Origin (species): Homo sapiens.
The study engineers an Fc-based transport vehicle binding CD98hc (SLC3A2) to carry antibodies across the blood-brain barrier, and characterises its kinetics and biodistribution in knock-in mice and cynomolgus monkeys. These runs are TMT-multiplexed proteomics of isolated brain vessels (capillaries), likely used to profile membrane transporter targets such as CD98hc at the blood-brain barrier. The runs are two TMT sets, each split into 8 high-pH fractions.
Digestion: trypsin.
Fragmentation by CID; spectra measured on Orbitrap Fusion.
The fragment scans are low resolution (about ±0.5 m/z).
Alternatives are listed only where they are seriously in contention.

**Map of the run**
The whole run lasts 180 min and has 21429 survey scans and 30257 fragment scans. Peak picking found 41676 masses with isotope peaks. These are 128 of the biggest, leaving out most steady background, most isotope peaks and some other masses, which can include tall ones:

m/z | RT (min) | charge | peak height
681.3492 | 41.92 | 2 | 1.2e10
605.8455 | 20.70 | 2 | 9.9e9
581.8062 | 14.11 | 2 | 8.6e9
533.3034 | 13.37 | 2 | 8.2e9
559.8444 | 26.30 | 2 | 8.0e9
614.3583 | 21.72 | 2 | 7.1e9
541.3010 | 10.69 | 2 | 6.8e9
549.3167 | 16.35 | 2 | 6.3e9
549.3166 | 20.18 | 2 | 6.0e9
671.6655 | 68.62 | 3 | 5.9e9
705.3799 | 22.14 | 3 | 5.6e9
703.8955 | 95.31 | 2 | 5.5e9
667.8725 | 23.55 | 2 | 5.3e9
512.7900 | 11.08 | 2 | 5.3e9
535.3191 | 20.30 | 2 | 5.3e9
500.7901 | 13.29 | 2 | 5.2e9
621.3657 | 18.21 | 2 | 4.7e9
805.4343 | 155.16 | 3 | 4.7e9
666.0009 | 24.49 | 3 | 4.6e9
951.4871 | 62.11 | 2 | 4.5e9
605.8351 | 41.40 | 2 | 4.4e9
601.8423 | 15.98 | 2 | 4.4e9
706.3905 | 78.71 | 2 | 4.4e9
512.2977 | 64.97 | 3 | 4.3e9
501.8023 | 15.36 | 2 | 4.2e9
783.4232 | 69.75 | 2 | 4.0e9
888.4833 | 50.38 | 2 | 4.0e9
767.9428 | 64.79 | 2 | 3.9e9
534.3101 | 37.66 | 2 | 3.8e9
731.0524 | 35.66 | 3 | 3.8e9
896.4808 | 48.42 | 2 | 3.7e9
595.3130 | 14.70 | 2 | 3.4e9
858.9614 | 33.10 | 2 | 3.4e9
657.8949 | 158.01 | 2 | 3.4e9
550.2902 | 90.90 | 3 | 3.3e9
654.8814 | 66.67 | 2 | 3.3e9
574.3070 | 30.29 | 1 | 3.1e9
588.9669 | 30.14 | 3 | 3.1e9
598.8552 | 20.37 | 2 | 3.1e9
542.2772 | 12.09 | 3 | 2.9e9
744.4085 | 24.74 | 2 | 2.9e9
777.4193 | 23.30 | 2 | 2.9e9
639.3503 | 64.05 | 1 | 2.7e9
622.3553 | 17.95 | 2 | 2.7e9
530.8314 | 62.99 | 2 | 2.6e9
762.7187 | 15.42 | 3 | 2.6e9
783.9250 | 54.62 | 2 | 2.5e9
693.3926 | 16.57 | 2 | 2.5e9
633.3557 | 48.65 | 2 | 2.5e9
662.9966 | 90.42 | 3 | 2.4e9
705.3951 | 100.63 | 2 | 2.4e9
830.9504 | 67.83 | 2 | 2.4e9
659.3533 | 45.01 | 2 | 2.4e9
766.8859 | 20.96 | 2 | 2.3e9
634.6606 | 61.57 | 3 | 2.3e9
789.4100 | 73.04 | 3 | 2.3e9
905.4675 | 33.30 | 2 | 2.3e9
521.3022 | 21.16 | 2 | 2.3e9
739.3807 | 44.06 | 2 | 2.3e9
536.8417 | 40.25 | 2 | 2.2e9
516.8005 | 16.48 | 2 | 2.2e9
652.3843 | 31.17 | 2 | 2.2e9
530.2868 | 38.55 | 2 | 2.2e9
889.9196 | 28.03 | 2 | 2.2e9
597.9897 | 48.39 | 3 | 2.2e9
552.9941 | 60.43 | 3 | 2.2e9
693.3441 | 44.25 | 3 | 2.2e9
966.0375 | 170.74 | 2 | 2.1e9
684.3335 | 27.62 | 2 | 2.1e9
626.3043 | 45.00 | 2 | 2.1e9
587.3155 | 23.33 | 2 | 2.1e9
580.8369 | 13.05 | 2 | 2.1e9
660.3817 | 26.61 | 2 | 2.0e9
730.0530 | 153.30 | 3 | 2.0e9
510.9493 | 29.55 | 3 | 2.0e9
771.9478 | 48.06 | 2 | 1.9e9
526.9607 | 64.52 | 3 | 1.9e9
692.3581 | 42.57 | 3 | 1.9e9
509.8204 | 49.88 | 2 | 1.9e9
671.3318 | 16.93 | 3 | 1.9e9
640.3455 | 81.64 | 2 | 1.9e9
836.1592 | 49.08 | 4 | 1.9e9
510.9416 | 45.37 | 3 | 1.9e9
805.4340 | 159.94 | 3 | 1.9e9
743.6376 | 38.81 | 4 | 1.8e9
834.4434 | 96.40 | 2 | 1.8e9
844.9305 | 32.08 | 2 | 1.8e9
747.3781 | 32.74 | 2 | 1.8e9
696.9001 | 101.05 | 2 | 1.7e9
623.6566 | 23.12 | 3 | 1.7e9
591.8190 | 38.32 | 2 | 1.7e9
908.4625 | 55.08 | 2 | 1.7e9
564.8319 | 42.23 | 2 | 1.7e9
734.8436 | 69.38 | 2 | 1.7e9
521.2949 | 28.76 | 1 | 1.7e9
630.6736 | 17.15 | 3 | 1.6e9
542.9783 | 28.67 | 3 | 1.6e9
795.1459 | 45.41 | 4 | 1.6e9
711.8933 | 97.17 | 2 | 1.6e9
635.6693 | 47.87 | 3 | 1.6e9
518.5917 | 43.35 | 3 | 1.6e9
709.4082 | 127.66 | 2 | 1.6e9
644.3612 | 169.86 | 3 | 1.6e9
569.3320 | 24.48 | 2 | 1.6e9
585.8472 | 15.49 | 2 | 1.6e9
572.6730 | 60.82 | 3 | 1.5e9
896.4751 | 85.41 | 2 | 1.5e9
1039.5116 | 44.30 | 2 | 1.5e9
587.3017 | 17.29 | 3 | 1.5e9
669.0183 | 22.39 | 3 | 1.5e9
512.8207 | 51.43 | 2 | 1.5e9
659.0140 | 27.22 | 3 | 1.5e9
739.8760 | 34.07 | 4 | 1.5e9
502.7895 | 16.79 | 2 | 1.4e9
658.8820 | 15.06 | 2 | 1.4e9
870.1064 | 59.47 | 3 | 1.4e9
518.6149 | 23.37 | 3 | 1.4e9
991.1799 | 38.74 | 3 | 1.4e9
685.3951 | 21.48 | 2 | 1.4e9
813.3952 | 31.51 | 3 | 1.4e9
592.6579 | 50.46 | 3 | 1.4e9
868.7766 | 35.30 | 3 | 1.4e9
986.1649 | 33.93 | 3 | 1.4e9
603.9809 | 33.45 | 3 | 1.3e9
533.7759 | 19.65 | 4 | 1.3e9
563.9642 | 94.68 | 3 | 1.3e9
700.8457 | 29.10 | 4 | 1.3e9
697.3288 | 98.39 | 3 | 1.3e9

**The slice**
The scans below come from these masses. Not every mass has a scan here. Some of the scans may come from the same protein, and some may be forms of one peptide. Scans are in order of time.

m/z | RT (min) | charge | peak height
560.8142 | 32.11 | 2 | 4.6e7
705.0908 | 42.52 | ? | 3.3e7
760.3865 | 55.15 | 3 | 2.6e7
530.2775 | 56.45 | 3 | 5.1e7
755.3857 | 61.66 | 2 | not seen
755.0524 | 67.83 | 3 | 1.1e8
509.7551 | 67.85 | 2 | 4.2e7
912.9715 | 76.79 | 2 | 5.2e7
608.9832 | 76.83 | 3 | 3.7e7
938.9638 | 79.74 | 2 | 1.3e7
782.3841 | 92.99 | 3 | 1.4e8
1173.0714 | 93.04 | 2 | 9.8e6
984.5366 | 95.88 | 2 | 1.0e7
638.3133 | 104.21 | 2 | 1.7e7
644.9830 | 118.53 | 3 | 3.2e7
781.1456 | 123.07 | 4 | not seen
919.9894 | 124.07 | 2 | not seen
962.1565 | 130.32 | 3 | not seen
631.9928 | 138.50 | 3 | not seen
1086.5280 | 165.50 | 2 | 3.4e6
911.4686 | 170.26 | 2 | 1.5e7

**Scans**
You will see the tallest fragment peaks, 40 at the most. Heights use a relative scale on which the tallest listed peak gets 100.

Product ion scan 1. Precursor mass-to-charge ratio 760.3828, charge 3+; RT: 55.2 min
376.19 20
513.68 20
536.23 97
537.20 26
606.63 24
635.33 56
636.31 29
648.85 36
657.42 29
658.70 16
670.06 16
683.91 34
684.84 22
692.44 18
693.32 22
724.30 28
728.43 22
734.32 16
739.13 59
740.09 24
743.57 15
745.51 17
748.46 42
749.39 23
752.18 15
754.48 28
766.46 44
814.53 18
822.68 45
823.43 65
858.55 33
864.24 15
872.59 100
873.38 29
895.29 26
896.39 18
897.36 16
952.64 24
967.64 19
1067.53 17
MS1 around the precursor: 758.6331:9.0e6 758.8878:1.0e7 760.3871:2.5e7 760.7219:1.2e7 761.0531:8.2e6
Call: (tmt)-SSEHINEGETAM(ox)LVC(cam)K(tmt)
Probability: 99%
From: Basigin (BSG, P35613)
Peak annotations: 376.19 [y1] | 513.68 [b7^2] | 536.23 [y2] | 537.20 [y2 iso1] | 606.63 [b9^2] | 635.33 [y3] | 636.31 [y3 iso1] | 657.42 [b10^2] | 683.91 [b11-18^2] | 693.32 [b11^2] | 748.46 [y4] | 749.39 [y4 iso1] | 754.48 [precursor-18^3] | 766.46 [b12^2] | 822.68 [b13^2] | 872.59 [b14^2] | 895.29 [y5] | 896.39 [y5 iso1] | 952.64 [b15^2] | 1067.53 [y7]

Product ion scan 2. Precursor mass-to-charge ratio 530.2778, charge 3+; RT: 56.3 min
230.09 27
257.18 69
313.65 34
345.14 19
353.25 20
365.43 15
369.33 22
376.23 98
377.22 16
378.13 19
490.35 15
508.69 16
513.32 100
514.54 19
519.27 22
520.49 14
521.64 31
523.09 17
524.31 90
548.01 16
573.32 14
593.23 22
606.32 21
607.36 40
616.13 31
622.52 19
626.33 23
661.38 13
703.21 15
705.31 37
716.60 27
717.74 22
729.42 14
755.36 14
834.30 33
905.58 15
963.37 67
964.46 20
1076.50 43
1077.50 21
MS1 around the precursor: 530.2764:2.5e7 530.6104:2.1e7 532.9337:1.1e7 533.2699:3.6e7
Call: (tmt)-EC(cam)WEELHK(tmt)
Probability: 99%
From: Calcium homeostasis modulator protein 5 (CALHM5, Q8N5C1)
Peak annotations: 257.18 [y2^2] | 313.65 [y3^2] | 353.25 [b3^2] | 369.33 [y4-18^2] | 376.23 [y1] | 377.22 [y1 iso1] | 378.13 [y4^2] | 513.32 [y2] | 519.27 [b2] | 524.31 [precursor-18^3] | 607.36 [b7^2] | 616.13 [y7^2] | 626.33 [y3] | 705.31 [b3] | 755.36 [y4] | 834.30 [b4] | 963.37 [b5] | 964.46 [b5 iso1] | 1076.50 [b6] | 1077.50 [b6 iso1]

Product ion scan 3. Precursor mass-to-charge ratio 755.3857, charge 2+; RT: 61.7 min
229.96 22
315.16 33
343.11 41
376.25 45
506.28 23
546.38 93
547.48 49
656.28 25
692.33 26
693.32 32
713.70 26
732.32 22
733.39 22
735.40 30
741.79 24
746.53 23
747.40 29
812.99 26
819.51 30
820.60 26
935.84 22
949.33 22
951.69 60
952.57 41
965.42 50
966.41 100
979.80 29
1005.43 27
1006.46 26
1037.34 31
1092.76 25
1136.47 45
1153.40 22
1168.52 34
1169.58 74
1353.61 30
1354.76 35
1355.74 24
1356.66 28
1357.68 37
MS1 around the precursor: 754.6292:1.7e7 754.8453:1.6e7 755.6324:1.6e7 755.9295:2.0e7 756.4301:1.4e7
Call: no confident match

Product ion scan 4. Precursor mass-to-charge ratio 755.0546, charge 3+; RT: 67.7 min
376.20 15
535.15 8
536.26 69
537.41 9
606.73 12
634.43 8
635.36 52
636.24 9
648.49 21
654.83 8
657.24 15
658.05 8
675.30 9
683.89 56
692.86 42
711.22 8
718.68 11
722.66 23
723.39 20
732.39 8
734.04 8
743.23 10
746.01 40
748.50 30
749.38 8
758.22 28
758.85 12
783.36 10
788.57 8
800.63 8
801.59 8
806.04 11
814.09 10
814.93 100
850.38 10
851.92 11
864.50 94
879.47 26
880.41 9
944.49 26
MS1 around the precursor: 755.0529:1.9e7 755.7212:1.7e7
Relative to scan 1, this peptide measures about 15.98 Da lighter. The peaks in common include that scan's b9^2, b10^2, b11^2, y1, y2, y3 and y4. Moved by the same mass, divided by the ion's charge: scan 1's b12^2 to 758.22, b13^2 to 814.93, b14^2 to 864.50, b15^2 to 944.49, y5 to 879.47.
Call: (tmt)-SSEHINEGETAMLVC(cam)K(tmt)
Probability: 99%
From: Basigin (BSG, P35613)
Peak annotations: 376.20 [y1] | 536.26 [y2] | 537.41 [y2 iso1] | 606.73 [b9^2] | 635.36 [y3] | 636.24 [y3 iso1] | 648.49 [b10-18^2] | 657.24 [b10^2] | 683.89 [y10^2] | 692.86 [b11^2] | 748.50 [y4] | 749.38 [y4 iso1] | 758.22 [b12^2] | 783.36 [b5] | 788.57 [y12-18^2] | 806.04 [b13-18^2] | 814.93 [b13^2] | 864.50 [b14^2] | 879.47 [y5] | 944.49 [b15^2]

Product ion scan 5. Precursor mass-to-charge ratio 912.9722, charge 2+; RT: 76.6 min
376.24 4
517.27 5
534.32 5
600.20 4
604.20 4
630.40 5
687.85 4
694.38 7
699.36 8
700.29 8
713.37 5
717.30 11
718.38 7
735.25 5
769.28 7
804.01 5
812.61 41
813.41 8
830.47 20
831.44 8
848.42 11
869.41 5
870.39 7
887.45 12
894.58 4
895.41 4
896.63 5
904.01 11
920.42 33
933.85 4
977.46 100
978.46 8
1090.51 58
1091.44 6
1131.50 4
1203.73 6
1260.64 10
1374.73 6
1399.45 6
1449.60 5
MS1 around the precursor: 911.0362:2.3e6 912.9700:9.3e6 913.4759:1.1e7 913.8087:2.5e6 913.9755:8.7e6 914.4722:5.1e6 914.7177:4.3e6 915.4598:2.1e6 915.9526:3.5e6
Call: TVSYNGILGPEC(cam)GTK(tmt)
Probability: 99%
From: Protein-glutamine gamma-glutamyltransferase 2 (TGM2, P21980)
Peak annotations: 376.24 [y1] | 517.27 [y3-17] | 534.32 [y3] | 604.20 [b6-18] | 687.85 [y11^2] | 694.38 [y4] | 717.30 [b7-18] | 735.25 [b7] | 769.28 [y12^2] | 804.01 [y13-18^2] | 812.61 [y13^2] | 830.47 [b8-18] | 848.42 [b8] | 887.45 [b9-18] | 904.01 [precursor-18^2] | 920.42 [y6] | 977.46 [y7] | 978.46 [y7 iso1] | 1090.51 [y8] | 1091.44 [y8 iso1] | 1131.50 [b11] | 1203.73 [y9] | 1260.64 [y10] | 1374.73 [y11] | 1449.60 [b14]

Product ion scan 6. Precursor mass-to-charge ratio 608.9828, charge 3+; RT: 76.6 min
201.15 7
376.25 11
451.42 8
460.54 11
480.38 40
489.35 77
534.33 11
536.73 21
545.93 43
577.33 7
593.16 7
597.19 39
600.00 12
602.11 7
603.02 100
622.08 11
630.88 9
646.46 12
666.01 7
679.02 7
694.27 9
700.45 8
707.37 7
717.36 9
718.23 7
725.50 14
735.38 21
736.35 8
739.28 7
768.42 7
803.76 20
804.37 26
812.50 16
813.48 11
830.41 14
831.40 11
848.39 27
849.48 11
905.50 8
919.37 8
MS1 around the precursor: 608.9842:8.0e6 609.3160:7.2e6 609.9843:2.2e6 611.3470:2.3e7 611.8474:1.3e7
The same neutral mass as scan 5, in a different charge state and at about the same time. Shared peaks include that scan's b7, b8, y1, y3 and y4.
Call: TVSYNGILGPEC(cam)GTK(tmt)
Probability: 99%
From: Protein-glutamine gamma-glutamyltransferase 2 (TGM2, P21980)
Peak annotations: 201.15 [b2] | 376.25 [y1] | 480.38 [y7-18^2] | 489.35 [y7^2] | 534.33 [y3] | 536.73 [y8-18^2] | 545.93 [y8^2] | 603.02 [precursor-18^3] | 630.88 [y10^2] | 646.46 [b12^2] | 666.01 [b13-18^2] | 679.02 [y11-18^2] | 694.27 [y4] | 707.37 [a7] | 717.36 [b7-18] | 725.50 [b14^2] | 735.38 [b7] | 736.35 [b7 iso1] | 804.37 [y13-17^2 or y13-18^2] | 830.41 [b8-18] | 848.39 [b8] | 849.48 [b8 iso1] | 905.50 [b9]

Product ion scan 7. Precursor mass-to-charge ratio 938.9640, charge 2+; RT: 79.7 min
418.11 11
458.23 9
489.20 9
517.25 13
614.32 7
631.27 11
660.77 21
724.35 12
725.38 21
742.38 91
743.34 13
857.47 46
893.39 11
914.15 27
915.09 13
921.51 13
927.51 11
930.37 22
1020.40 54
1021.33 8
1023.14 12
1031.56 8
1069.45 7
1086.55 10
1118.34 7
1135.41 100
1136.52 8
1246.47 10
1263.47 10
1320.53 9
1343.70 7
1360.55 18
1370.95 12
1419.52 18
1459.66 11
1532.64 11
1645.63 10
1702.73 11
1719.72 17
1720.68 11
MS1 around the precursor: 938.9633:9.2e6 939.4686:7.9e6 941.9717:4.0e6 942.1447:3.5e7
Call: (tmt)-GMVNC(cam)NDDQGVLLGR
Probability: 99%
From: Protein-glutamine gamma-glutamyltransferase 2 (TGM2, P21980)
Peak annotations: 418.11 [b2] | 458.23 [y4] | 489.20 [a3] | 517.25 [b3] | 631.27 [b4] | 724.35 [y7-18] | 725.38 [y7-17] | 742.38 [y7] | 743.34 [y7 iso1] | 857.47 [y8] | 1020.40 [b7] | 1021.33 [b7 iso1] | 1069.45 [y10-17] | 1086.55 [y10] | 1118.34 [b8-17] | 1135.41 [b8] | 1136.52 [b8 iso1] | 1246.47 [y11] | 1263.47 [b9] | 1320.53 [b10] | 1343.70 [y12-17] | 1360.55 [y12] | 1419.52 [b11] | 1459.66 [y13] | 1532.64 [b12] | 1645.63 [b13] | 1702.73 [b14]

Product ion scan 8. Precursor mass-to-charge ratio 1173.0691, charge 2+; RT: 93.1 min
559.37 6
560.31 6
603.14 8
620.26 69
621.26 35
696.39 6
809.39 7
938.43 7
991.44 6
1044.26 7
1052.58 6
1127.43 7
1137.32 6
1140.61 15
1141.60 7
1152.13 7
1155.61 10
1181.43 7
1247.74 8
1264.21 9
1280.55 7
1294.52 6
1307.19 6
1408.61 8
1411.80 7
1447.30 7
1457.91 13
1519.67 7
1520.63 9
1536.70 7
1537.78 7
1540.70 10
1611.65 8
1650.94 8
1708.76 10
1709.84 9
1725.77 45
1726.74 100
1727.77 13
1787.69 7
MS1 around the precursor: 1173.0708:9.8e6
Call: (tmt)-SELHIENLNMEADPGQYR
Probability: 90%
From: Basigin (BSG, P35613)
Peak annotations: 559.37 [b3] | 603.14 [y5-17] | 620.26 [y5] | 621.26 [y5 iso1] | 696.39 [b4] | 809.39 [b5] | 938.43 [b6] | 1052.58 [b7] | 1519.67 [y13-17] | 1536.70 [y13] | 1537.78 [y13 iso1] | 1708.76 [b13-17] | 1709.84 [b13-17 iso1] | 1725.77 [b13]

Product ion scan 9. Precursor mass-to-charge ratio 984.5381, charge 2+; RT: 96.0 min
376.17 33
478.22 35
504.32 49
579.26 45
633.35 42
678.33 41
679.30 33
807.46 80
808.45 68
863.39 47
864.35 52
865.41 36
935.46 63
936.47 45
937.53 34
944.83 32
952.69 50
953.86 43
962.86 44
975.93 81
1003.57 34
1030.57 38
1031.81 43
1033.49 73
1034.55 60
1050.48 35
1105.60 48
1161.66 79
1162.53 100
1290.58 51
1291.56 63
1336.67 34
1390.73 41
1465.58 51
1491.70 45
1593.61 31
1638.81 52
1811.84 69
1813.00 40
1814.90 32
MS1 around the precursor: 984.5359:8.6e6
Call: (tmt)-TFTVEGAGLTEEQK(tmt)
Probability: 99%
From: Protein-glutamine gamma-glutamyltransferase 2 (TGM2, P21980)
Peak annotations: 376.17 [y1] | 478.22 [b2] | 504.32 [y2] | 579.26 [b3] | 633.35 [y3] | 678.33 [b4] | 807.46 [b5] | 863.39 [y5] | 864.35 [b6] | 865.41 [b6 iso1] | 935.46 [b7] | 936.47 [b7 iso1] | 1033.49 [y7] | 1034.55 [y7 iso1] | 1105.60 [b9] | 1161.66 [y9] | 1290.58 [y10]

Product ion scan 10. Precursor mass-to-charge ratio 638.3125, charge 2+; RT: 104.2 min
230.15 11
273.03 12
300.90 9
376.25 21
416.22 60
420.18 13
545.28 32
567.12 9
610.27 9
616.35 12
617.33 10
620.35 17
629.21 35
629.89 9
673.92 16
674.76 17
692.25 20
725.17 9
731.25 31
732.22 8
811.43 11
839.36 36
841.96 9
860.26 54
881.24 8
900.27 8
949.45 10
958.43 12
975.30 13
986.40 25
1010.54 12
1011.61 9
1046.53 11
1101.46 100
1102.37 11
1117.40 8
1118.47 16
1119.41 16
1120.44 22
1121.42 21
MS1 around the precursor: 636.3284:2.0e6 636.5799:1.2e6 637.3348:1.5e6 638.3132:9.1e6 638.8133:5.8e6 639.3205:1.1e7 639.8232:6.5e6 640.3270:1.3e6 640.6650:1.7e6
Call: (tmt)-ADEFFFDR
Probability: 99%
From: Voltage-gated potassium channel KCNC1 (KCNC1, P48547) (or a close relative)
Peak annotations: 273.03 [y2-17 or a1] | 416.22 [b2] | 545.28 [b3] | 629.21 [precursor-18^2] | 692.25 [b4] | 731.25 [y5] | 732.22 [y5 iso1] | 839.36 [b5] | 860.26 [y6] | 975.30 [y7] | 986.40 [b6] | 1101.46 [b7] | 1102.37 [b7 iso1]

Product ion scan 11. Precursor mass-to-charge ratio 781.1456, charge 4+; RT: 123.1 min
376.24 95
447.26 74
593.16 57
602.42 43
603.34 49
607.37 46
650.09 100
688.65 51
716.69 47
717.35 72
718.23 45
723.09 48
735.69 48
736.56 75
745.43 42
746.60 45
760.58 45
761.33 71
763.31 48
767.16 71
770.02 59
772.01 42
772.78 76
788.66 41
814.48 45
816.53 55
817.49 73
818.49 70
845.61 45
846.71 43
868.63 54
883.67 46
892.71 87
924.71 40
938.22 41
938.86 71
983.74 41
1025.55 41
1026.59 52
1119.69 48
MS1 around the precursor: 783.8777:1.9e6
Call: (tmt)-DGDVTVTNDGATILSM(ox)MDVDHQIAK(tmt) as its M+1 isotope
Probability: 50%
From: T-complex protein 1 subunit epsilon (CCT5, P48643), if the peptide is right
Peak annotations: 376.24 [y1] | 447.26 [y2] | 717.35 [b5]

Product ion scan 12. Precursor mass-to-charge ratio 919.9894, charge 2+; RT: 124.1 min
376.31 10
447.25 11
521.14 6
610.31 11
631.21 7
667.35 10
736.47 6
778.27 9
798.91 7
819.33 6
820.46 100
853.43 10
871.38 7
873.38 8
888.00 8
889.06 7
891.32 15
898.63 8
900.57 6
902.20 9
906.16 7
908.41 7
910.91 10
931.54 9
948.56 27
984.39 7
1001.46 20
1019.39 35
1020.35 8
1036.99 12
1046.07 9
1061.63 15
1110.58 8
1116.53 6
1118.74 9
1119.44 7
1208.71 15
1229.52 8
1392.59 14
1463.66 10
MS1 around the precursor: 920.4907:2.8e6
Call: LEGDSEFLQPLYAK(tmt)
Probability: 99%
From: Delta-sarcoglycan (SGCD, Q92629)
Peak annotations: 376.31 [y1] | 447.25 [y2] | 610.31 [y3] | 631.21 [b6] | 778.27 [b7] | 798.91 [y12^2] | 820.46 [y5] | 873.38 [b8-18] | 891.32 [b8] | 910.91 [precursor-18^2] | 931.54 [y6-17] | 948.56 [y6] | 1001.46 [b9-18] | 1019.39 [b9] | 1020.35 [b9 iso1] | 1061.63 [y7] | 1116.53 [b10] | 1208.71 [y8] | 1229.52 [b11] | 1392.59 [b12] | 1463.66 [b13]

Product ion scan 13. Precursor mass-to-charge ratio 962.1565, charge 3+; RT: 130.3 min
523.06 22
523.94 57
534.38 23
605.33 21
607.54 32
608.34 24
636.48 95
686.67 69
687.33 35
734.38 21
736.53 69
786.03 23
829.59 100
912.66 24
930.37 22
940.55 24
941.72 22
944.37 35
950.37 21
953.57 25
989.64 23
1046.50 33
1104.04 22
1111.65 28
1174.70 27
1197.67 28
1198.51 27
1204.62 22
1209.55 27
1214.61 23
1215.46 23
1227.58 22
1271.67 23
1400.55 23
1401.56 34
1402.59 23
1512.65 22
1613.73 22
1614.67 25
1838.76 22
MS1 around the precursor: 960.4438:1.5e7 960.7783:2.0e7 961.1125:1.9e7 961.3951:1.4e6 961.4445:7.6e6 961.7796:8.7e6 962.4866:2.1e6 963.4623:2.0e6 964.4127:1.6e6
Call: NYEASVDSLTFSVVTGPAPSQEAGTK(tmt)
Probability: 90%
From: Protein-glutamine gamma-glutamyltransferase 2 (TGM2, P21980)
Peak annotations: 523.94 [y8^2] | 534.38 [y3] | 605.33 [y4] | 636.48 [y11^2] | 686.67 [y12^2] | 734.38 [y5] | 736.53 [y13^2] | 786.03 [y14^2] | 829.59 [y15^2] | 953.57 [y17^2] | 1046.50 [y8] | 1197.67 [y10-17] | 1204.62 [b24^2 or y22^2] | 1209.55 [b11-18] | 1214.61 [y10] | 1227.58 [b11] | 1271.67 [y11] | 1512.65 [b14] | 1613.73 [b15] | 1614.67 [b15 iso1] | 1838.76 [b18]

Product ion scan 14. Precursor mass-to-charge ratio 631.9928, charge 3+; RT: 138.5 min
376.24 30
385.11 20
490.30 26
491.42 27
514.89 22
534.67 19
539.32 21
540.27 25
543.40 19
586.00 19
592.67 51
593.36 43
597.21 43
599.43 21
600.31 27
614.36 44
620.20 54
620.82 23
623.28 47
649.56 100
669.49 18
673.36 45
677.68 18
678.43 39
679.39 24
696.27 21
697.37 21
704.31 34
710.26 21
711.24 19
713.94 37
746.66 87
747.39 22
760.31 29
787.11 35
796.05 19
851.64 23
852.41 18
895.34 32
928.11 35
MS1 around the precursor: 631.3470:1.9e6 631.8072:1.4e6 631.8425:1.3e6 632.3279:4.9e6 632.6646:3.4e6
Call: SESVPPVTDWAWYK(tmt)
Probability: 98%
From: Basigin (BSG, P35613)
Peak annotations: 376.24 [y1] | 385.11 [b4-18] | 539.32 [y2] | 597.21 [b6] | 600.31 [y7^2] | 649.56 [y8^2] | 669.49 [b12-18^2] | 678.43 [b12^2] | 696.27 [b7] | 746.66 [y10^2] | 760.31 [b13^2] | 796.05 [y11^2]

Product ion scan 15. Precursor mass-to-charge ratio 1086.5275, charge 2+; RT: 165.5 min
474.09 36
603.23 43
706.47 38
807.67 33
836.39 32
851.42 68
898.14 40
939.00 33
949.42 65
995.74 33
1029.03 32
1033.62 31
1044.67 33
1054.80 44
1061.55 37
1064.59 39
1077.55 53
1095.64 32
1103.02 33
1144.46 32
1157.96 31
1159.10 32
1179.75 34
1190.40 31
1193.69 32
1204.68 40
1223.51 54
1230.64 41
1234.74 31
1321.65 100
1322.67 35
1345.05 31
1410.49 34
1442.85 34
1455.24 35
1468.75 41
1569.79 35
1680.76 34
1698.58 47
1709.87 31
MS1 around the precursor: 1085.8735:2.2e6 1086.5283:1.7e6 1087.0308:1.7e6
Call: (tmt)-EDETFPC(cam)DLIFLSSNR
Probability: 99%
From: Phospholipid-transporting ATPase IH (ATP11A, P98196)
Peak annotations: 474.09 [b2] | 603.23 [b3] | 836.39 [y7] | 851.42 [b5] | 949.42 [y8] | 1064.59 [y9] | 1077.55 [precursor-18^2] | 1223.51 [b8] | 1321.65 [y11] | 1322.67 [y11 iso1] | 1468.75 [y12] | 1569.79 [y13] | 1709.87 [b12]

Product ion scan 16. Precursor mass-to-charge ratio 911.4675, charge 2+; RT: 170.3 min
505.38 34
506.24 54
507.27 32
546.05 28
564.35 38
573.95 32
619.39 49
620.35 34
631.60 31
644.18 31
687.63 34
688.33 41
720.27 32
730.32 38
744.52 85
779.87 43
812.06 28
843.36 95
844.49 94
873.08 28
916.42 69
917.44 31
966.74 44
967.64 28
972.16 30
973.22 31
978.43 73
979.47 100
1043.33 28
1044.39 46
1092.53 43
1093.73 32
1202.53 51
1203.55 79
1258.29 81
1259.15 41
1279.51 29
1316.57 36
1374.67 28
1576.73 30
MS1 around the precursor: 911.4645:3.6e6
Call: (tmt)-ERESLQQM(ox)AEVTR
Probability: 65%
Alternatives: (tmt)-FELPFDIPEEEAR as its M+1 isotope 20%
Another sequence also explains some of the peaks.
From: Glucosidase 2 subunit beta (PRKCSH, P14314), if the peptide is right
Peak annotations, taking the likeliest candidate: 546.05 [y9^2] | 644.18 [b3] | 978.43 [y8]

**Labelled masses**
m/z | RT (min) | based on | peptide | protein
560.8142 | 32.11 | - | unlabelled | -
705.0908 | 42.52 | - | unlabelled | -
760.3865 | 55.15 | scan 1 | (tmt)-SSEHINEGETAM(ox)LVC(cam)K(tmt) | BSG
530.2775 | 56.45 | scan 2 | (tmt)-EC(cam)WEELHK(tmt) | CALHM5
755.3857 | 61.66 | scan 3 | unlabelled | -
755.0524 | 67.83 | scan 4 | (tmt)-SSEHINEGETAMLVC(cam)K(tmt) | BSG
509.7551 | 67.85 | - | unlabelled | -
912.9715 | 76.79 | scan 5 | TVSYNGILGPEC(cam)GTK(tmt) | TGM2
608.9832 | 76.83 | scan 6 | TVSYNGILGPEC(cam)GTK(tmt) | TGM2
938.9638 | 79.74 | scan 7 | (tmt)-GMVNC(cam)NDDQGVLLGR | TGM2
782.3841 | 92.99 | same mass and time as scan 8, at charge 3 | (tmt)-SELHIENLNMEADPGQYR | BSG
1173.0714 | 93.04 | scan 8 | (tmt)-SELHIENLNMEADPGQYR | BSG
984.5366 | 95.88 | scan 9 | (tmt)-TFTVEGAGLTEEQK(tmt) | TGM2
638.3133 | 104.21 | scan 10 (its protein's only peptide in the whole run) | (tmt)-ADEFFFDR | KCNC1 (or a close relative) (rests on one peptide)
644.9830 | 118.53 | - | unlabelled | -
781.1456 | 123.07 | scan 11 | (tmt)-DGDVTVTNDGATILSM(ox)MDVDHQIAK(tmt) as its M+1 isotope (only a guess) | CCT5, if the peptide is right
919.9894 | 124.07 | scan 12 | LEGDSEFLQPLYAK(tmt) | SGCD
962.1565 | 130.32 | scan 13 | NYEASVDSLTFSVVTGPAPSQEAGTK(tmt) | TGM2
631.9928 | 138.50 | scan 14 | SESVPPVTDWAWYK(tmt) | BSG
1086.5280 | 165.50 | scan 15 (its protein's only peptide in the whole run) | (tmt)-EDETFPC(cam)DLIFLSSNR | ATP11A (rests on one peptide)
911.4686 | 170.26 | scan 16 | (tmt)-ERESLQQM(ox)AEVTR (uncertain) | PRKCSH, if the peptide is right

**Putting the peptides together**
- Scans 1, 4, 8 and 14: 3 peptides of Basigin (BSG, P35613). These scans cover residues 228-257 and 283-300 of its 385 residues.
- Scans 5, 6, 7, 9 and 13: 4 peptides of Protein-glutamine gamma-glutamyltransferase 2 (TGM2, P21980). These scans cover residues 49-74, 226-240, 513-527 and 621-634 of its 687 residues.